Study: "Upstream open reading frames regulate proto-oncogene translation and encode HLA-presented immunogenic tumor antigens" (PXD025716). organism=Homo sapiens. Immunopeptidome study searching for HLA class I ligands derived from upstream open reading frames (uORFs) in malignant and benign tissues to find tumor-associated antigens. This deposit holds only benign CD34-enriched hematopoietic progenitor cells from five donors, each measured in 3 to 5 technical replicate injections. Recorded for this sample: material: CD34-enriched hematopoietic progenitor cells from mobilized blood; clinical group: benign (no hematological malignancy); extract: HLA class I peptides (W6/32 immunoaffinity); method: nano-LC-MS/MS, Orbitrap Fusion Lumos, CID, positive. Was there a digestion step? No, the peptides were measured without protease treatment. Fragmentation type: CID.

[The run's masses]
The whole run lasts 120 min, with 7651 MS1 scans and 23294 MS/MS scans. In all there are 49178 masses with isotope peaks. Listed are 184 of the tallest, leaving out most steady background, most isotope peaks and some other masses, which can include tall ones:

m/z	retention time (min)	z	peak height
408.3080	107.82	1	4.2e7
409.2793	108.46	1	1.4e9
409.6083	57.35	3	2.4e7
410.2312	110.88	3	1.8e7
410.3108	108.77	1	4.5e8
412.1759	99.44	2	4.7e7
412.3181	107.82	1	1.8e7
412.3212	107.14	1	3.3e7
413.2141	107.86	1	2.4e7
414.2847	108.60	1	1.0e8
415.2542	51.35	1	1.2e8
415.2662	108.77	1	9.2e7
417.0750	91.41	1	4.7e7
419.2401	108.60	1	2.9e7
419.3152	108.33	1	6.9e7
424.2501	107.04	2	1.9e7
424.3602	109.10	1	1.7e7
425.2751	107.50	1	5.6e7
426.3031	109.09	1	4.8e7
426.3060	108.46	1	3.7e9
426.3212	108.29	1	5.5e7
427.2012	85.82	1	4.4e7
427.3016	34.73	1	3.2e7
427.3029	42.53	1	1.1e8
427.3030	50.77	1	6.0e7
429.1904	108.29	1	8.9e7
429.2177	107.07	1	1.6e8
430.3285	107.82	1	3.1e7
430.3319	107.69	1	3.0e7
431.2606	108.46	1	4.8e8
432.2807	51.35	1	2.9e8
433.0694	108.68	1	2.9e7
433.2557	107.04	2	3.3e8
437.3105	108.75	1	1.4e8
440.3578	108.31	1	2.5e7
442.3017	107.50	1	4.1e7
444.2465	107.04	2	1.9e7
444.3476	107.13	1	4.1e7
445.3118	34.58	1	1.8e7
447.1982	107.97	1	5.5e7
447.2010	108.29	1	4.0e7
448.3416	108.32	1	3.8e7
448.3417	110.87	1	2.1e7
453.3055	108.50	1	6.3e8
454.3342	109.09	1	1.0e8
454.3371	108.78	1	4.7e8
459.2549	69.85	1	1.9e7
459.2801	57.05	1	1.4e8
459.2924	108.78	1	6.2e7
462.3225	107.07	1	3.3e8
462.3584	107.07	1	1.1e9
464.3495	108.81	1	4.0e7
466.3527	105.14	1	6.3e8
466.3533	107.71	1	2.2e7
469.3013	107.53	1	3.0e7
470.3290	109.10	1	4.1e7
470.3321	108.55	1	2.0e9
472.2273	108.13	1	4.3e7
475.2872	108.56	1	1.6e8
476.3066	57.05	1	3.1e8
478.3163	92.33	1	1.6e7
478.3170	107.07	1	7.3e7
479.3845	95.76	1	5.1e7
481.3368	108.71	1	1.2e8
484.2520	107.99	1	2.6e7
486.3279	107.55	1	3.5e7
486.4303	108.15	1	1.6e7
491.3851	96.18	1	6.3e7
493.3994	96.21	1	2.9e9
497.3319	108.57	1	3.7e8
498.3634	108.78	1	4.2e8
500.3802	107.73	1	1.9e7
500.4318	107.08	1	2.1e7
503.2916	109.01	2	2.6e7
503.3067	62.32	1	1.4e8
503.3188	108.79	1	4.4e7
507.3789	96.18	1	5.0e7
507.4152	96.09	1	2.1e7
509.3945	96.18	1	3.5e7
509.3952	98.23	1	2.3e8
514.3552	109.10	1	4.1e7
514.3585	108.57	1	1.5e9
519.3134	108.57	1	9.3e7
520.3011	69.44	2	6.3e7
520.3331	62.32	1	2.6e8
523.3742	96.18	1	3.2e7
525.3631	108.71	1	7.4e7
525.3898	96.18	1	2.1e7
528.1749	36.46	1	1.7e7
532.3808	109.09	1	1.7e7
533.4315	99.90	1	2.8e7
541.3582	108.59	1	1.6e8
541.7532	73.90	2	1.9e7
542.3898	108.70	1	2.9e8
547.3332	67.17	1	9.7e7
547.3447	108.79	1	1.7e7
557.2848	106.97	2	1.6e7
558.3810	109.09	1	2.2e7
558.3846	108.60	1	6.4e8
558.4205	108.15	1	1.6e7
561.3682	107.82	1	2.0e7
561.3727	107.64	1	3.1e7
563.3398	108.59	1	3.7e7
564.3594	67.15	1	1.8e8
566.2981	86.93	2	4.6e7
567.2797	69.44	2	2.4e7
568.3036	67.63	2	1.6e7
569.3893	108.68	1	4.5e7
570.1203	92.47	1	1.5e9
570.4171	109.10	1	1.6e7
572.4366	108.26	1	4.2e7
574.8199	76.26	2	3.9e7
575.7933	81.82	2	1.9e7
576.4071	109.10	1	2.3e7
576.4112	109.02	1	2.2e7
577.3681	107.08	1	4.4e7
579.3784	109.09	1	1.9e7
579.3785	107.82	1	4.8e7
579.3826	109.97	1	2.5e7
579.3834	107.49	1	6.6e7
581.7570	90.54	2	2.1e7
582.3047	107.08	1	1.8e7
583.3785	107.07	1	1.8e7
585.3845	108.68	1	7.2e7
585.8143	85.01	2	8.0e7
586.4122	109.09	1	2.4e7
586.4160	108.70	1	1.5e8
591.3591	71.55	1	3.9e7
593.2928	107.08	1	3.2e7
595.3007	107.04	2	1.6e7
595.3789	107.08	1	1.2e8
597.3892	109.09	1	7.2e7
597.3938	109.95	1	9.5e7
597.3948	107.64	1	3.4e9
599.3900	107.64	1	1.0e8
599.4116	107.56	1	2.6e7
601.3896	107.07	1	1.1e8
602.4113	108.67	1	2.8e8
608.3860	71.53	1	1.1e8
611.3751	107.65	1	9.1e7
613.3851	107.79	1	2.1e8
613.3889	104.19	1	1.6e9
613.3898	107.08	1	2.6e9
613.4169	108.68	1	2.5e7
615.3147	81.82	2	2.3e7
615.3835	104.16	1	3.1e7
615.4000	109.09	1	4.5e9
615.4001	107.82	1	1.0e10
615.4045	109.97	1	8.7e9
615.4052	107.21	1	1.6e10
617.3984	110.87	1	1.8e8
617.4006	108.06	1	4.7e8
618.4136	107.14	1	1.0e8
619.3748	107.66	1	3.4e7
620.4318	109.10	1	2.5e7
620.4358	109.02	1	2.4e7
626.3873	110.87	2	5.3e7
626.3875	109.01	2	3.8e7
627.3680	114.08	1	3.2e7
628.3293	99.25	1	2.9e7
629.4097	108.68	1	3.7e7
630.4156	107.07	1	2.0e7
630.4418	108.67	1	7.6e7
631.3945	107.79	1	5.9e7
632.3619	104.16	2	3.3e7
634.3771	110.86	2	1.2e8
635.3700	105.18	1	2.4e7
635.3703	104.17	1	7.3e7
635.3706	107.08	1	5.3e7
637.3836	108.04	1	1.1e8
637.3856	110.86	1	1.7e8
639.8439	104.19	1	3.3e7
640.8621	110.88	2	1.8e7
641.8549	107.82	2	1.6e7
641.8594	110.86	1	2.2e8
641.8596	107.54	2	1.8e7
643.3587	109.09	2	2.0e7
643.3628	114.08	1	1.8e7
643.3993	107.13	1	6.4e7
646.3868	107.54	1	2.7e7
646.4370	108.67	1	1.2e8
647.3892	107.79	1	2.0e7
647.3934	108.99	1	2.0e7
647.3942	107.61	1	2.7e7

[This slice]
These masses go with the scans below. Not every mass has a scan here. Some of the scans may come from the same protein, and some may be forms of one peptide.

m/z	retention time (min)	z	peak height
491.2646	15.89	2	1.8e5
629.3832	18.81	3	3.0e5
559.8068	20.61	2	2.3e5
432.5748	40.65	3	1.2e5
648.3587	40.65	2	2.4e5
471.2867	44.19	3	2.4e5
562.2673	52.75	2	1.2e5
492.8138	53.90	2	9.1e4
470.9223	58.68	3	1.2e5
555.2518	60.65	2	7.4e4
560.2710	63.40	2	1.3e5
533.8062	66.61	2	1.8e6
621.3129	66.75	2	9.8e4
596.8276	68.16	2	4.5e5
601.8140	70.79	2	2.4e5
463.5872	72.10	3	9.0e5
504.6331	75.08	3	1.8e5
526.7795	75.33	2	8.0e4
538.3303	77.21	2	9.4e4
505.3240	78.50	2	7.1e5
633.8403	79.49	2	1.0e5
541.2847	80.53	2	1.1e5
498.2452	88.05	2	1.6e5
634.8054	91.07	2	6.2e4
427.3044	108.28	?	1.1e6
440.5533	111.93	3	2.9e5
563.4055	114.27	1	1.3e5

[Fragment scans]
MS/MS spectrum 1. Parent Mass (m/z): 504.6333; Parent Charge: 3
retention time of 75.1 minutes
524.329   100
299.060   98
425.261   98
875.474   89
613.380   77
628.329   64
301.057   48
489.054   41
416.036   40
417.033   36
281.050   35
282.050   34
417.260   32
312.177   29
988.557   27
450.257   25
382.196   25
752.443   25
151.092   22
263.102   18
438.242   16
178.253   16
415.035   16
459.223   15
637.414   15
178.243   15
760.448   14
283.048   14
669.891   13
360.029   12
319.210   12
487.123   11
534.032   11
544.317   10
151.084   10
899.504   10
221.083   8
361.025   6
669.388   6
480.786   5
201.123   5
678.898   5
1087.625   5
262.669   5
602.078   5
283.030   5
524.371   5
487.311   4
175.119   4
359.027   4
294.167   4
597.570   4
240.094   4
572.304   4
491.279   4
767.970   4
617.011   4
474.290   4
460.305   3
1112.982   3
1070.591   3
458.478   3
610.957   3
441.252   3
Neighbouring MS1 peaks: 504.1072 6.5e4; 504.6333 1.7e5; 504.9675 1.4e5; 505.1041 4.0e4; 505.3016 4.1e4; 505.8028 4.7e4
Annotation: 175.119 (y1), 312.177 (y2), 425.261 (y3), 524.329 (y4), 262.669 (y4²⁺), 637.414 (y5), 319.210 (y5²⁺), 752.443 (y6), 899.504 (y7), 450.257 (y7²⁺), 417.260 (b3), 613.380 (b5), 760.448 (b6), 875.474 (b7), 438.242 (b7²⁺), 988.557 (b8), 1087.625 (b9), 544.317 (b9²⁺), 669.388 (b11²⁺), 294.167 (y2-H2O), 441.252 (y7-H2O²⁺), 491.279 (y8-NH3²⁺), 1070.591 (b9-NH3), 263.102 (FD internal), 459.223 (PVFD internal), 572.304 (PVFDI internal)
Proposed sequence: RFLPVFDIVIHR
Certainty: very high, 99%

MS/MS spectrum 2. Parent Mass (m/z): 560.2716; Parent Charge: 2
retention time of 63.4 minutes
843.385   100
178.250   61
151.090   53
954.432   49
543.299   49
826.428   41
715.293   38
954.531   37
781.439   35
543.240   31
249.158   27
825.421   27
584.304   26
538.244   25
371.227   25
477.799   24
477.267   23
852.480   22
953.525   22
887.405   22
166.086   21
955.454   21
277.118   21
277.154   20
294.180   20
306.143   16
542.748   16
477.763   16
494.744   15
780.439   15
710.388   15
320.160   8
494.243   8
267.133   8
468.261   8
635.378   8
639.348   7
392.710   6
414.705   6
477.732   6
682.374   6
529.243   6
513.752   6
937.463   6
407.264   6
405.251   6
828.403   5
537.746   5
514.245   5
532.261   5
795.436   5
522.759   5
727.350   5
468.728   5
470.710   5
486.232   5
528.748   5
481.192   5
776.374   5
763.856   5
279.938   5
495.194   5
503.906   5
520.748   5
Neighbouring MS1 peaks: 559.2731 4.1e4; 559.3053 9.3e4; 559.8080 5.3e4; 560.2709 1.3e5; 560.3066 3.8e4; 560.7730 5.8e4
Annotation: 166.086 (y1), 481.192 (y4), 715.293 (y6), 843.385 (y7), 277.154 (b2), 405.251 (b3), 639.348 (b5), 710.388 (b6), 825.421 (b7), 477.732 (b8²⁺), 277.118 (y2-H2O), 468.728 (b8-H2O²⁺), 249.158 (a2), 306.143 (FSA internal)
Proposed sequence: LYKFSADEF
Certainty: very high, 99%

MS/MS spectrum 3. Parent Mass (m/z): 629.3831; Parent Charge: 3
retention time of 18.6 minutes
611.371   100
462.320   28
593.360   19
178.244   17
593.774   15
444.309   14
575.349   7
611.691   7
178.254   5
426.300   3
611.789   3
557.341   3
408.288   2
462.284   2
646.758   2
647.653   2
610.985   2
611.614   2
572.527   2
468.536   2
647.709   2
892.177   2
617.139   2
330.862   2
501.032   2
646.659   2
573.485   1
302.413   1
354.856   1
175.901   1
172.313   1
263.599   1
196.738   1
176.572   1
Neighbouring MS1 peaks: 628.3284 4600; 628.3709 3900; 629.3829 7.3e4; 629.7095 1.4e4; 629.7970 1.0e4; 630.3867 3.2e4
Annotation: nothing assigned
Proposed sequence: unidentified

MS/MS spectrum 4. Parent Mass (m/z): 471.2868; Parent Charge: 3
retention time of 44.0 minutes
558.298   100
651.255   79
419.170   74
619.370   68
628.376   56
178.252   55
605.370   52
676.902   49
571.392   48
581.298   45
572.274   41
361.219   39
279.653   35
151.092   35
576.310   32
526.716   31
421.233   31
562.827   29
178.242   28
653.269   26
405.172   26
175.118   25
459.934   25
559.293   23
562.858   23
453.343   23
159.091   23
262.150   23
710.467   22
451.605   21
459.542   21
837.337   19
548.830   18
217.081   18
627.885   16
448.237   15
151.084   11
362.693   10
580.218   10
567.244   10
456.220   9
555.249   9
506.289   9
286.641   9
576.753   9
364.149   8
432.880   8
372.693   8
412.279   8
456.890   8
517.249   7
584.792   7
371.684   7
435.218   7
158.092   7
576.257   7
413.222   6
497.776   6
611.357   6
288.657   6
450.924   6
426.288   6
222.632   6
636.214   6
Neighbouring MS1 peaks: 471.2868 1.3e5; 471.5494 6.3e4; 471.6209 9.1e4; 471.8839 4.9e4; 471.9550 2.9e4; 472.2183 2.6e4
Annotation: 175.118 (y1), 571.392 (y5), 562.858 (y9²⁺), 628.376 (y10²⁺), 435.218 (b3), 572.274 (b4), 286.641 (b4²⁺), 421.233 (b6²⁺), 506.289 (b8²⁺), 562.827 (b9²⁺), 619.370 (b10²⁺), 158.092 (y1-NH3), 710.467 (y6-NH3), 412.279 (y7-NH3²⁺), 555.249 (b4-NH3), 448.237 (b7-NH3²⁺), 497.776 (b8-NH3²⁺)
Proposed sequence: RMFHIRAVILR
Certainty: very high, 99%

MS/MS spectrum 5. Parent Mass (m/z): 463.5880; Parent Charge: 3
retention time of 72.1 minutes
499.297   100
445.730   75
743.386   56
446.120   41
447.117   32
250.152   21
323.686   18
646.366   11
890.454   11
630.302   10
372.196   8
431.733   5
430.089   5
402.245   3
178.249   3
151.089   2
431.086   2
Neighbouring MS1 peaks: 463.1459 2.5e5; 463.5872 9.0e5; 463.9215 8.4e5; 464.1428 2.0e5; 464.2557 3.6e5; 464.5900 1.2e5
Annotation: 402.245 (y3), 499.297 (y4), 250.152 (y4²⁺), 646.366 (y5), 323.686 (y5²⁺), 630.302 (b4), 743.386 (b5), 372.196 (b5²⁺), 890.454 (b6), 445.730 (b6²⁺)
Proposed sequence: RYFYLFPNRL
Certainty: high, 90%

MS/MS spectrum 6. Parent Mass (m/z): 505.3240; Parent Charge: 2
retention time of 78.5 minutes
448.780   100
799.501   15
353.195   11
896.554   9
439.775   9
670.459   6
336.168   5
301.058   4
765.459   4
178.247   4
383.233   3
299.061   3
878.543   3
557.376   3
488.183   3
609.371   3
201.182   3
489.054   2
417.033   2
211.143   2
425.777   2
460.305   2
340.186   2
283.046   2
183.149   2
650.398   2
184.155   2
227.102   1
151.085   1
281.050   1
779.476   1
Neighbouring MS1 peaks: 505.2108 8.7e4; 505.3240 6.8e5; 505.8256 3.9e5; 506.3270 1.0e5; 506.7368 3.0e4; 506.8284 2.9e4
Annotation: 557.376 (y5), 670.459 (y6), 799.501 (y7), 896.554 (y8), 448.780 (y8²⁺), 211.143 (b2), 340.186 (b3), 609.371 (b5), 779.476 (b7), 878.543 (b8), 439.775 (b8²⁺), 183.149 (a2), 227.102 (PE internal)
Proposed sequence: IPELRLGVL
Certainty: very high, 99%

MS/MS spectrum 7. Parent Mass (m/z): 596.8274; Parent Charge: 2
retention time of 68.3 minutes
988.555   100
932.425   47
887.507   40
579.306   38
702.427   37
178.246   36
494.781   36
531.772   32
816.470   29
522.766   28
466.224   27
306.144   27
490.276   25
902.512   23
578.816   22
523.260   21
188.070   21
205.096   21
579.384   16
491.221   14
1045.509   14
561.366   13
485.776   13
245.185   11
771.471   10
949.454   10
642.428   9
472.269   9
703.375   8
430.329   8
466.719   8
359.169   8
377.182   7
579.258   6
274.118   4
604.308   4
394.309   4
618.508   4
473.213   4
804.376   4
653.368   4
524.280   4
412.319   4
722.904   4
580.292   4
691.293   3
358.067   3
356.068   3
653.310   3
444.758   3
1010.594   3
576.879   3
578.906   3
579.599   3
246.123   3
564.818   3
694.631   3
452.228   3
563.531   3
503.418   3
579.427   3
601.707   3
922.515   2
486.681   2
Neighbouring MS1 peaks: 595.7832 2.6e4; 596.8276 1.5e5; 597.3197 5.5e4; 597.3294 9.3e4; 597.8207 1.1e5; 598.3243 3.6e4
Annotation: 205.096 (y1), 306.144 (y2), 377.182 (y3), 491.221 (y4), 604.308 (y5), 703.375 (y6), 490.276 (b4), 702.427 (b6), 816.470 (b7), 887.507 (b8), 988.555 (b9), 494.781 (b9²⁺), 359.169 (y3-H2O), 473.213 (y4-H2O), 472.269 (b4-H2O), 485.776 (b9-H2O²⁺)
Proposed sequence: RYAVVLNATW
Certainty: very high, 99%

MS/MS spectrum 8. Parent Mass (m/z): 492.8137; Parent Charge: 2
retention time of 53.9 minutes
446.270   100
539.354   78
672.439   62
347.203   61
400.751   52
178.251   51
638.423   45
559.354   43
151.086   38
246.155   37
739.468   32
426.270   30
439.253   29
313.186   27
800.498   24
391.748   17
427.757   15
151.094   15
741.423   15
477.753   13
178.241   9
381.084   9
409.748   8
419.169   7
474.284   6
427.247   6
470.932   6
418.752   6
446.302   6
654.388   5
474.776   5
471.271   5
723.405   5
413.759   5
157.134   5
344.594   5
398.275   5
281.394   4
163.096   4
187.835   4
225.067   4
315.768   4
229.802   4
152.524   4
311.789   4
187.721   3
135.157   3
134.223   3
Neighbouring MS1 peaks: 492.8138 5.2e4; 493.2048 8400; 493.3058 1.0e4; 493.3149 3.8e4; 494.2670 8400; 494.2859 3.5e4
Annotation: 246.155 (y2), 347.203 (y3), 446.270 (y4), 559.354 (y5), 672.439 (y6), 800.498 (y7), 400.751 (y7²⁺), 313.186 (b3), 426.270 (b4), 539.354 (b5), 638.423 (b6), 739.468 (b7), 391.748 (y7-H2O²⁺), 157.134 (a2), 398.275 (a4)
Proposed sequence: ALQLIVTAR
Certainty: very high, 99%

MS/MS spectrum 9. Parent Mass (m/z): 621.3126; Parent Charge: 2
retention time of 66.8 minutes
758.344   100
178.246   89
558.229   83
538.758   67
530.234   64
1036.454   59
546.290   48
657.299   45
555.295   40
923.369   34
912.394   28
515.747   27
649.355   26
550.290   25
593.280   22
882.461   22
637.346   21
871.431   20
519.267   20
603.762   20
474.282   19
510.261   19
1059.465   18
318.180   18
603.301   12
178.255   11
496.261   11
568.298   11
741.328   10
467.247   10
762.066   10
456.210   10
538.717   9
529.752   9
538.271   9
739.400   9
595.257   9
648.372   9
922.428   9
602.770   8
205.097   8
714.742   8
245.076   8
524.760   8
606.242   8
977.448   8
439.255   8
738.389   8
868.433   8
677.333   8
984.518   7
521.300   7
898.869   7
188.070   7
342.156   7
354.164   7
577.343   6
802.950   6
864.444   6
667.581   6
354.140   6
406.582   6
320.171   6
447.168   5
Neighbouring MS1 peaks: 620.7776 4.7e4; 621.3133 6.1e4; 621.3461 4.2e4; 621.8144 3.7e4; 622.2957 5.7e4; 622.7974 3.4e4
Annotation: 205.097 (y1), 342.156 (y2), 558.229 (y4), 657.299 (y5), 758.344 (y6), 871.431 (y7), 984.518 (y8), 519.267 (b9²⁺), 354.164 (b3-NH3), 467.247 (b4-NH3), 568.298 (b5-NH3), 882.461 (b8-H2O), 510.261 (b9-H2O²⁺), 354.140 (SEH internal)
Proposed sequence: QELLTVSEHW
Certainty: very high, 99%

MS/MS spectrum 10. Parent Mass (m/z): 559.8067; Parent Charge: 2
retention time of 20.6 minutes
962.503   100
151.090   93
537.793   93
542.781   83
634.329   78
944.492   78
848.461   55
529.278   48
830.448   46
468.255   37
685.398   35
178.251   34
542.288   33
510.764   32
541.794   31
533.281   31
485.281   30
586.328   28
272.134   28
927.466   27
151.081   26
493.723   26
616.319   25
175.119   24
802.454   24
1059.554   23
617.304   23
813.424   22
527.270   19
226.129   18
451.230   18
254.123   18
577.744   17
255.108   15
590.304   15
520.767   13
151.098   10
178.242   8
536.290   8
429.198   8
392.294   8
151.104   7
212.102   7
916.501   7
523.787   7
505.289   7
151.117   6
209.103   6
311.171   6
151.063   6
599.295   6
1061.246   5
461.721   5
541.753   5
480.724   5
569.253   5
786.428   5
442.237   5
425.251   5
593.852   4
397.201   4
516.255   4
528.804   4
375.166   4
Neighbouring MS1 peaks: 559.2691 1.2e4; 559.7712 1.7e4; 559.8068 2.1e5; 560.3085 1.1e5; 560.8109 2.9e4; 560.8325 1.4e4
Annotation: 175.119 (y1), 485.281 (y4), 586.328 (y5), 685.398 (y6), 848.461 (y7), 962.503 (y8), 533.281 (b4), 634.329 (b5), 830.448 (b7), 944.492 (b8), 272.134 (y2-NH3), 468.255 (y4-NH3), 254.123 (b2-NH3), 516.255 (b4-NH3), 616.319 (b5-H2O), 617.304 (b5-NH3), 813.424 (b7-NH3), 927.466 (b8-NH3), 505.289 (a4), 802.454 (a7), 916.501 (a8), 311.171 (PVN internal)
Proposed sequence: RNYVTPVNR
Certainty: very high, 99%

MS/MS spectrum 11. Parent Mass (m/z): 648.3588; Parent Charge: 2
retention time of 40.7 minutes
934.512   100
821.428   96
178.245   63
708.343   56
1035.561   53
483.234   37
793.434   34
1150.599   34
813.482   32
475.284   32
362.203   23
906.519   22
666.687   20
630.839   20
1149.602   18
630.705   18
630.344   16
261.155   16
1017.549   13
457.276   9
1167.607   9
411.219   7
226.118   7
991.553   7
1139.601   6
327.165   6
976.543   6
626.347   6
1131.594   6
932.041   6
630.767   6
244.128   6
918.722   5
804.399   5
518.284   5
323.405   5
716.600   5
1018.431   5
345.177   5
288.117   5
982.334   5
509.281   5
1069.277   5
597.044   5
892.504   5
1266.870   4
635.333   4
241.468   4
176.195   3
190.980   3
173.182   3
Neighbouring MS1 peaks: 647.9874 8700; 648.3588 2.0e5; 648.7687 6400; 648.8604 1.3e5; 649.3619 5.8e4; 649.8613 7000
Annotation: 261.155 (y2), 362.203 (y3), 475.284 (y4), 813.482 (y7), 976.543 (y8), 1139.601 (y9), 483.234 (b3), 708.343 (b5), 821.428 (b6), 411.219 (b6²⁺), 934.512 (b7), 1035.561 (b8), 518.284 (b8²⁺), 1149.602 (b9), 244.128 (y2-NH3), 345.177 (y3-NH3), 457.276 (y4-H2O), 804.399 (b6-NH3), 1017.549 (b8-H2O), 509.281 (b8-H2O²⁺), 1131.594 (b9-H2O), 793.434 (a6), 906.519 (a7), 226.118 (PQ internal)
Proposed sequence: RYYPQILTNK
Certainty: very high, 99%

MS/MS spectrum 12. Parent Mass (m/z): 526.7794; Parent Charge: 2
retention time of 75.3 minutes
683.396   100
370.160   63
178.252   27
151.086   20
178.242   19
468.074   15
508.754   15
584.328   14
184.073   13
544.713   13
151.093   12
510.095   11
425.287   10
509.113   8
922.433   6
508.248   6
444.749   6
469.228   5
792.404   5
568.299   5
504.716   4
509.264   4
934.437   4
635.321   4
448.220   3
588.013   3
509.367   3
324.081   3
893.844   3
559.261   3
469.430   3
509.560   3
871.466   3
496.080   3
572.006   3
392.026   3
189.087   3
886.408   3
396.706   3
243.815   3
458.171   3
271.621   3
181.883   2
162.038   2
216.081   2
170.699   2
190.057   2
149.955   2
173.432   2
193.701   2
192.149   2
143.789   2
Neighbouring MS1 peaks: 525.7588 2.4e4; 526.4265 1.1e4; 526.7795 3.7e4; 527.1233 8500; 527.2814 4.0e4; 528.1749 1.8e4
Annotation: 370.160 (y3), 469.228 (y4), 568.299 (y5), 584.328 (b5), 683.396 (b6), 871.466 (b8), 189.087 (TS internal)
Proposed sequence: EELIVVTSY
Certainty: high, 95%

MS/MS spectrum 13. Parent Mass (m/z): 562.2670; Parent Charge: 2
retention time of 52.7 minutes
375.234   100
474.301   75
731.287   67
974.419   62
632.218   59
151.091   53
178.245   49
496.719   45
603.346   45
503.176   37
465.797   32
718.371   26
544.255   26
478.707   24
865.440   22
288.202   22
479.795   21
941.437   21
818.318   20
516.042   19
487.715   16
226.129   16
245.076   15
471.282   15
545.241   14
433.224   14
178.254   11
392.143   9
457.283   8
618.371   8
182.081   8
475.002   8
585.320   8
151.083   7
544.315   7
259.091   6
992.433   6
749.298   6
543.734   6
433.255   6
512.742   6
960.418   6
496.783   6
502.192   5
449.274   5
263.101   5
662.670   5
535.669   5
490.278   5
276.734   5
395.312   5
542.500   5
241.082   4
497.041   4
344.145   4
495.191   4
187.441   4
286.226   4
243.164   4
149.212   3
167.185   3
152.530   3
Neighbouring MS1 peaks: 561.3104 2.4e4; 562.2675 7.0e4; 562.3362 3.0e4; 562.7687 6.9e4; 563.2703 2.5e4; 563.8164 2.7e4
Annotation: 288.202 (y2), 375.234 (y3), 474.301 (y4), 603.346 (y5), 718.371 (y6), 865.440 (y7), 433.224 (y7²⁺), 259.091 (b2), 749.298 (b6), 992.433 (b8), 496.719 (b8²⁺), 241.082 (b2-H2O), 503.176 (b4-H2O), 632.218 (b5-H2O), 731.287 (b6-H2O), 818.318 (b7-H2O), 974.419 (b8-H2O), 487.715 (b8-H2O²⁺), 245.076 (DE internal), 263.101 (FD internal), 344.145 (DEV internal), 392.143 (EFD internal)
Proposed sequence: EEFDEVSRI
Certainty: very high, 99%

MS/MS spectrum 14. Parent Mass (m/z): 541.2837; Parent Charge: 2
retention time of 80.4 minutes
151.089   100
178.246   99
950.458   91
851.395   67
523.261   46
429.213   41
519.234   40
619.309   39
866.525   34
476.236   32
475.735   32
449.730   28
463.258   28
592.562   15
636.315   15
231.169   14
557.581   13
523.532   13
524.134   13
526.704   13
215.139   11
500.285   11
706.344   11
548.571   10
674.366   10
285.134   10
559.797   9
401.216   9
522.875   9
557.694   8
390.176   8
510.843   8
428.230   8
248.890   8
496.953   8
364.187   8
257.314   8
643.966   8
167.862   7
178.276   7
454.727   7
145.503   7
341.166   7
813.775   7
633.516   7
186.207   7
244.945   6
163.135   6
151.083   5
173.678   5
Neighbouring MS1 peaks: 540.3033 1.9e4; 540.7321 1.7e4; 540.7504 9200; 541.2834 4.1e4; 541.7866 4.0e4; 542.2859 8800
Annotation: 231.169 (y2), 463.258 (y4), 706.344 (y6), 619.309 (b5), 851.395 (b7), 950.458 (b8)
Proposed sequence: VYIDQTMVL
Certainty: high, 95%

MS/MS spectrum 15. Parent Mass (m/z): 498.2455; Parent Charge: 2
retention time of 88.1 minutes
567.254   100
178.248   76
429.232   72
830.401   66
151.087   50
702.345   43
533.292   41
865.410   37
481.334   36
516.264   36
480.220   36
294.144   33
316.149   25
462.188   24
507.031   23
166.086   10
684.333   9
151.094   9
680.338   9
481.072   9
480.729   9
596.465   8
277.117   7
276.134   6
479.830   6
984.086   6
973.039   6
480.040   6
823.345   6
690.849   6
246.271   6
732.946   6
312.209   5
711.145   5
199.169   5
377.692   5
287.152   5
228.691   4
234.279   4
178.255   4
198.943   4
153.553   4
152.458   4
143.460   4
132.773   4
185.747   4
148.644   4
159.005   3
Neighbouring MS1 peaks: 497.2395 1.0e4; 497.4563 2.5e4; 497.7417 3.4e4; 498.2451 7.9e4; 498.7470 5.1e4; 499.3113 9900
Annotation: 166.086 (y1), 294.144 (y2), 480.220 (y3), 567.254 (y4), 680.338 (y5), 316.149 (b3), 429.232 (b4), 516.264 (b5), 702.345 (b6), 830.401 (b7), 276.134 (y2-H2O), 277.117 (y2-NH3), 684.333 (b6-H2O)
Proposed sequence: SEVLSWQF
Certainty: very high, 99%

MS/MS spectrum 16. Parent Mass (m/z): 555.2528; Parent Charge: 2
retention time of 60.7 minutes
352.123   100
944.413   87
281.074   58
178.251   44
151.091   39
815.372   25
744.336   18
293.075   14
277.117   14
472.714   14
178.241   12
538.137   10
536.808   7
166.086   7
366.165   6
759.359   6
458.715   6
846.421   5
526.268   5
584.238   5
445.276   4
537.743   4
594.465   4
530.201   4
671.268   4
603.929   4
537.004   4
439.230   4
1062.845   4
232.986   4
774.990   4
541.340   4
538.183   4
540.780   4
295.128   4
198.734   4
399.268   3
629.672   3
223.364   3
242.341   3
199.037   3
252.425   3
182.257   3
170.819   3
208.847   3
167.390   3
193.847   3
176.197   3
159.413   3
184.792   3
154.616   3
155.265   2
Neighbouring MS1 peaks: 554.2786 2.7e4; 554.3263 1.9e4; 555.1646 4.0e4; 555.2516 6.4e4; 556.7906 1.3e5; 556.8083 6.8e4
Annotation: 166.086 (y1), 295.128 (y2), 366.165 (y3), 584.238 (y5), 671.268 (y6), 439.230 (b3), 526.268 (b4), 744.336 (b6), 815.372 (b7), 944.413 (b8), 472.714 (b8²⁺), 277.117 (y2-H2O)
Proposed sequence: KYFSSMAEF
Certainty: very high, 99%

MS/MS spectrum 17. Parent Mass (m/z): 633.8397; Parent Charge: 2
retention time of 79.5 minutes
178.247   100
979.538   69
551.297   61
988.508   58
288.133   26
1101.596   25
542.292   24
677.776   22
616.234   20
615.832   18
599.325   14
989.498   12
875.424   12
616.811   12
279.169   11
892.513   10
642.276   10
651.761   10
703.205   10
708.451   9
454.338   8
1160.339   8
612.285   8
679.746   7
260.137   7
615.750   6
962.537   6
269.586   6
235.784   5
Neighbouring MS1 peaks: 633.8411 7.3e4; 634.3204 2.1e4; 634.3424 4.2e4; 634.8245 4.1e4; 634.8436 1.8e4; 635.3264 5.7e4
Annotation: 279.169 (y2), 892.513 (y8), 979.538 (y9), 288.133 (b2), 875.424 (b8), 988.508 (b9), 1101.596 (b10), 551.297 (b10²⁺), 542.292 (b10-H2O²⁺), 260.137 (a2), 454.338 (KVLL internal)
Proposed sequence: TWSADSKVLLF
Certainty: very high, 99%

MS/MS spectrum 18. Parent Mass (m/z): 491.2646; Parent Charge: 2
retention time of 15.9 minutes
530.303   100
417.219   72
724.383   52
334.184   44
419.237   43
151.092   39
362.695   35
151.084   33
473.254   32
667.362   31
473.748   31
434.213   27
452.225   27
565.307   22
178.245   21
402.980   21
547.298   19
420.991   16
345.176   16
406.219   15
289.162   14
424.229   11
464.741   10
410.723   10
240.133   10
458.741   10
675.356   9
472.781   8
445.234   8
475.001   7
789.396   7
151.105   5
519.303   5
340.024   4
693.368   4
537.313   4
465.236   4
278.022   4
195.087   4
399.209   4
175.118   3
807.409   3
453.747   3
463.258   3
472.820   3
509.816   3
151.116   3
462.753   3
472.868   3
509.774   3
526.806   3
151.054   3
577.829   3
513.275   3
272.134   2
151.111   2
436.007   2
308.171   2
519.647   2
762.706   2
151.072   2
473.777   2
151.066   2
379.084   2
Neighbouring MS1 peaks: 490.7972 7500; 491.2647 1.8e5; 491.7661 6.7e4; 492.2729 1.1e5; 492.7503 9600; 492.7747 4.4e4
Annotation: 175.118 (y1), 289.162 (y2), 417.219 (y3), 530.303 (y4), 667.362 (y5), 334.184 (y5²⁺), 724.383 (y6), 362.695 (y6²⁺), 419.237 (y7²⁺), 462.753 (y8²⁺), 452.225 (b5), 565.307 (b6), 693.368 (b7), 807.409 (b8), 272.134 (y2-NH3), 399.209 (y3-H2O), 513.275 (y4-NH3), 410.723 (y7-NH3²⁺), 453.747 (y8-H2O²⁺), 240.133 (b3-H2O), 434.213 (b5-H2O), 547.298 (b6-H2O), 675.356 (b7-H2O), 789.396 (b8-H2O), 424.229 (a5), 537.313 (a6), 195.087 (GH internal), 308.171 (LGH internal), 463.258 (y8²⁺ M+1)
Proposed sequence: GSLGHLQNR
Certainty: very high, 99%

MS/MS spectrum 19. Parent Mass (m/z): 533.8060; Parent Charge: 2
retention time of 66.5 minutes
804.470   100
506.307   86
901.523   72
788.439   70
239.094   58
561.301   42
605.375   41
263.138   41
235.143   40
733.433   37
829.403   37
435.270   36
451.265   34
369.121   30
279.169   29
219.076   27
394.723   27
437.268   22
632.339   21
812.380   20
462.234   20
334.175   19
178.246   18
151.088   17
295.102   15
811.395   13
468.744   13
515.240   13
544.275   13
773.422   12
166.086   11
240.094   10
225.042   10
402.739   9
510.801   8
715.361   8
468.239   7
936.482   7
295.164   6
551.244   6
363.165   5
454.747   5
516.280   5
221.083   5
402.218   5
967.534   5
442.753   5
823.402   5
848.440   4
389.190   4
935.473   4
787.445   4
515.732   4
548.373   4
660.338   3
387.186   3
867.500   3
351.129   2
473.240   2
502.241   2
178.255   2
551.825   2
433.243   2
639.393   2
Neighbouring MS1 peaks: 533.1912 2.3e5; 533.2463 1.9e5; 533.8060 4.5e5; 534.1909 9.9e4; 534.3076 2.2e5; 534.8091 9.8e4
Annotation: 166.086 (y1), 279.169 (y2), 435.270 (y3), 506.307 (y4), 605.375 (y5), 733.433 (y6), 804.470 (y7), 402.739 (y7²⁺), 967.534 (y8), 263.138 (b2), 334.175 (b3), 462.234 (b4), 561.301 (b5), 632.339 (b6), 788.439 (b7), 394.723 (b7²⁺), 901.523 (b8), 451.265 (b8²⁺), 787.445 (y7-NH3), 544.275 (b5-NH3), 442.753 (b8-NH3²⁺), 235.143 (a2), 363.165 (YAQ internal)
Proposed sequence: VYAQVARLF
Certainty: very high, 99%

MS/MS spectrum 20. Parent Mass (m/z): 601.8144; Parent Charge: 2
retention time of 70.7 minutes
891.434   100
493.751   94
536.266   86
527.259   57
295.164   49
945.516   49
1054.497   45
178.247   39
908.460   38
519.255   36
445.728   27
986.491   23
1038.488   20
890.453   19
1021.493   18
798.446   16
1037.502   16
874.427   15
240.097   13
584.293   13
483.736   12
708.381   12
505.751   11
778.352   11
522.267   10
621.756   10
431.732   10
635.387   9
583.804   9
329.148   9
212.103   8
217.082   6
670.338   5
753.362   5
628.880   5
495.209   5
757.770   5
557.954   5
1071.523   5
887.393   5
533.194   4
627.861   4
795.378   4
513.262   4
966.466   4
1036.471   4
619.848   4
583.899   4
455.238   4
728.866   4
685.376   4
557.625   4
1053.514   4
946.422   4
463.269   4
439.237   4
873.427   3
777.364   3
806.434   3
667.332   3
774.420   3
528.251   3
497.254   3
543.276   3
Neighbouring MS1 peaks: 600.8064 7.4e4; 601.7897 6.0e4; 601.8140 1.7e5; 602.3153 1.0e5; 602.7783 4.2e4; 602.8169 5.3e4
Annotation: 295.164 (y2), 635.387 (y5), 798.446 (y6), 945.516 (y7), 795.378 (b6), 908.460 (b7), 1071.523 (b8), 536.266 (b8²⁺), 240.097 (b2-H2O), 777.364 (b6-H2O), 778.352 (b6-NH3), 890.453 (b7-H2O), 891.434 (b7-NH3), 445.728 (b7-H2O²⁺), 1053.514 (b8-H2O), 1054.497 (b8-NH3), 527.259 (b8-H2O²⁺)
Proposed sequence: QEFYRALYI
Certainty: very high, 99%
Another precursor seems to contribute: SEPDFVAKFY/2 at m/z 601.79, with 217.082 (b2), 329.148 (y2), 774.420 (y6), 874.427 (b8), 986.491 (y8), 1021.493 (b9)

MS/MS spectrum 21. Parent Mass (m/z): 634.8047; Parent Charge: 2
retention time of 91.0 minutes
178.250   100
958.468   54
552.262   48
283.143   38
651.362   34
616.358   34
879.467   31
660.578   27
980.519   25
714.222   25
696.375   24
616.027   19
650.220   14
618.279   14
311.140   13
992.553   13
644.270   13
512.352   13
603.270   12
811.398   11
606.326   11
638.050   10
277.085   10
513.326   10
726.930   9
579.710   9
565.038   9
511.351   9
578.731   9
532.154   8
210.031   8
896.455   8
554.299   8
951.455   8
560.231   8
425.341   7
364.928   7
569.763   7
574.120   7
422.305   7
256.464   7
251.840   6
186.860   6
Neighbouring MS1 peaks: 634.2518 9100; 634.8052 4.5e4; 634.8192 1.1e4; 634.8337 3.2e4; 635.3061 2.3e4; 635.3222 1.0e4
Annotation: 554.299 (y4), 696.375 (y6), 811.398 (y7), 958.468 (y8), 311.140 (b2), 644.270 (b5), 552.262 (b9²⁺), 283.143 (a2)
Proposed sequence: YFFDAAKLM[Oxidation]F
Certainty: very high, 99%

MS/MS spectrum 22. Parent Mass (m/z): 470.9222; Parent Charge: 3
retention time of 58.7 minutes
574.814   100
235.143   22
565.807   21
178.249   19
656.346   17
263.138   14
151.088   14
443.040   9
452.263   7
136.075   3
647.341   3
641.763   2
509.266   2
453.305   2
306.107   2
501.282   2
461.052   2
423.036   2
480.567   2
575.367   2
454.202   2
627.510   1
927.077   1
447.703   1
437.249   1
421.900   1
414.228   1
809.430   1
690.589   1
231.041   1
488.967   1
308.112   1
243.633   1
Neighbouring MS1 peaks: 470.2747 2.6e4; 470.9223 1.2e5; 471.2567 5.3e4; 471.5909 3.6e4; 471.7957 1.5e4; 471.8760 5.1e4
Annotation: 656.346 (y5), 263.138 (b2), 509.266 (b4), 235.143 (a2), 136.075 (imm Y)
Proposed sequence: VYFVVFPFFFV
Certainty: high, 90%

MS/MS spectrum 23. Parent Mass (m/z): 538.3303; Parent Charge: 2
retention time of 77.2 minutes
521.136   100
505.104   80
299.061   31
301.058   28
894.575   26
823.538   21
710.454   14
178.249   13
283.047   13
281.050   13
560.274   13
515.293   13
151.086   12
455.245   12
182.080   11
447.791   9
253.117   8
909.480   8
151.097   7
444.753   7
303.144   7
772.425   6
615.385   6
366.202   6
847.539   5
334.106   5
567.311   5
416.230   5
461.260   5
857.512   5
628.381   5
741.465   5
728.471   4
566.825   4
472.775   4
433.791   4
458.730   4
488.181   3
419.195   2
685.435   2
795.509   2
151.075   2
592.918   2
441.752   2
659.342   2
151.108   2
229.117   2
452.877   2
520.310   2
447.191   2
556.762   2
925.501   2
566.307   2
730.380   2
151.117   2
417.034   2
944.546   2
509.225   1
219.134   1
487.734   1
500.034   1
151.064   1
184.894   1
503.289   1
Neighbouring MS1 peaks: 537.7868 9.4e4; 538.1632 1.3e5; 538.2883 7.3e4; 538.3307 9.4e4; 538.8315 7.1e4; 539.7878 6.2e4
Annotation: 182.080 (y1), 253.117 (y2), 366.202 (y3), 847.539 (y7), 229.117 (b2), 710.454 (b6), 823.538 (b7), 894.575 (b8), 447.791 (b8²⁺)
Proposed sequence: VEVRLLLAY
Certainty: very high, 98%

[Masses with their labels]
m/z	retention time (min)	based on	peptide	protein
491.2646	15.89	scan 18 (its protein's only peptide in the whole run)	GSLGHLQNR	TTK (rests on one peptide)
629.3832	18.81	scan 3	unknown	-
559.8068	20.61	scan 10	RNYVTPVNR	GRB2
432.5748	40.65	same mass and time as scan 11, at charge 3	RYYPQILTNK	CARD19
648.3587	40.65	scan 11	RYYPQILTNK	CARD19
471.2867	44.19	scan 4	RMFHIRAVILR	HLA-DPA1
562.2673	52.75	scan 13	EEFDEVSRI	STAT1
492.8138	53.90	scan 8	ALQLIVTAR	INTS4
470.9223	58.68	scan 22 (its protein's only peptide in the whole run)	VYFVVFPFFFV	CACNA1E (or a close relative) (rests on one peptide)
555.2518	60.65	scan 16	KYFSSMAEF	PRPF31
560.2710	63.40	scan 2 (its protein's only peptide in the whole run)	LYKFSADEF	ZBTB8OS (rests on one peptide)
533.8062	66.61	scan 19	VYAQVARLF	SIN3A
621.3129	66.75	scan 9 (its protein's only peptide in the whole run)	QELLTVSEHW	KDM5B (rests on one peptide)
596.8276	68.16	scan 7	RYAVVLNATW	SCD
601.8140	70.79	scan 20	QEFYRALYI	CARD19
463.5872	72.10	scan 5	RYFYLFPNRL	GRK2 (or a close relative)
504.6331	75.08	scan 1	RFLPVFDIVIHR	MED23
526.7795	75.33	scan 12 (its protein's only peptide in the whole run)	EELIVVTSY	STK17A (rests on one peptide)
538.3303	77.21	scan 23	VEVRLLLAY	INTS4
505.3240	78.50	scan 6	IPELRLGVL	AGAP2
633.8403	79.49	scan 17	TWSADSKVLLF	WDR35
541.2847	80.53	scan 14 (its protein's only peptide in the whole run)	VYIDQTMVL	SCAP (rests on one peptide)
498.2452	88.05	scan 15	SEVLSWQF	STAT1
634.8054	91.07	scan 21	YFFDAAKLM[Oxidation]F	WDR35
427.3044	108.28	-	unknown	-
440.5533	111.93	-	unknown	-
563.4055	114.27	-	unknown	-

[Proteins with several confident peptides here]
- Scans 8 and 23: 2 peptides of Integrator complex subunit 4 (INTS4, Q96HW7). These scans cover residues 731-739 and 909-917 of its 963 residues.
- Scans 11 and 20: 2 peptides of Caspase recruitment domain-containing protein 19 (CARD19, Q96LW7). These scans cover residues 37-46 and 78-86 of its 228 residues.
- Scans 13 and 15: 2 peptides of Signal transducer and activator of transcription 1-alpha/beta (STAT1, P42224). These scans cover residues 499-506 and 729-737 of its 750 residues.
- Scans 17 and 21: 2 peptides of WD repeat-containing protein 35 (WDR35, Q9P2L0). These scans cover residues 163-173 and 942-951 of its 1181 residues.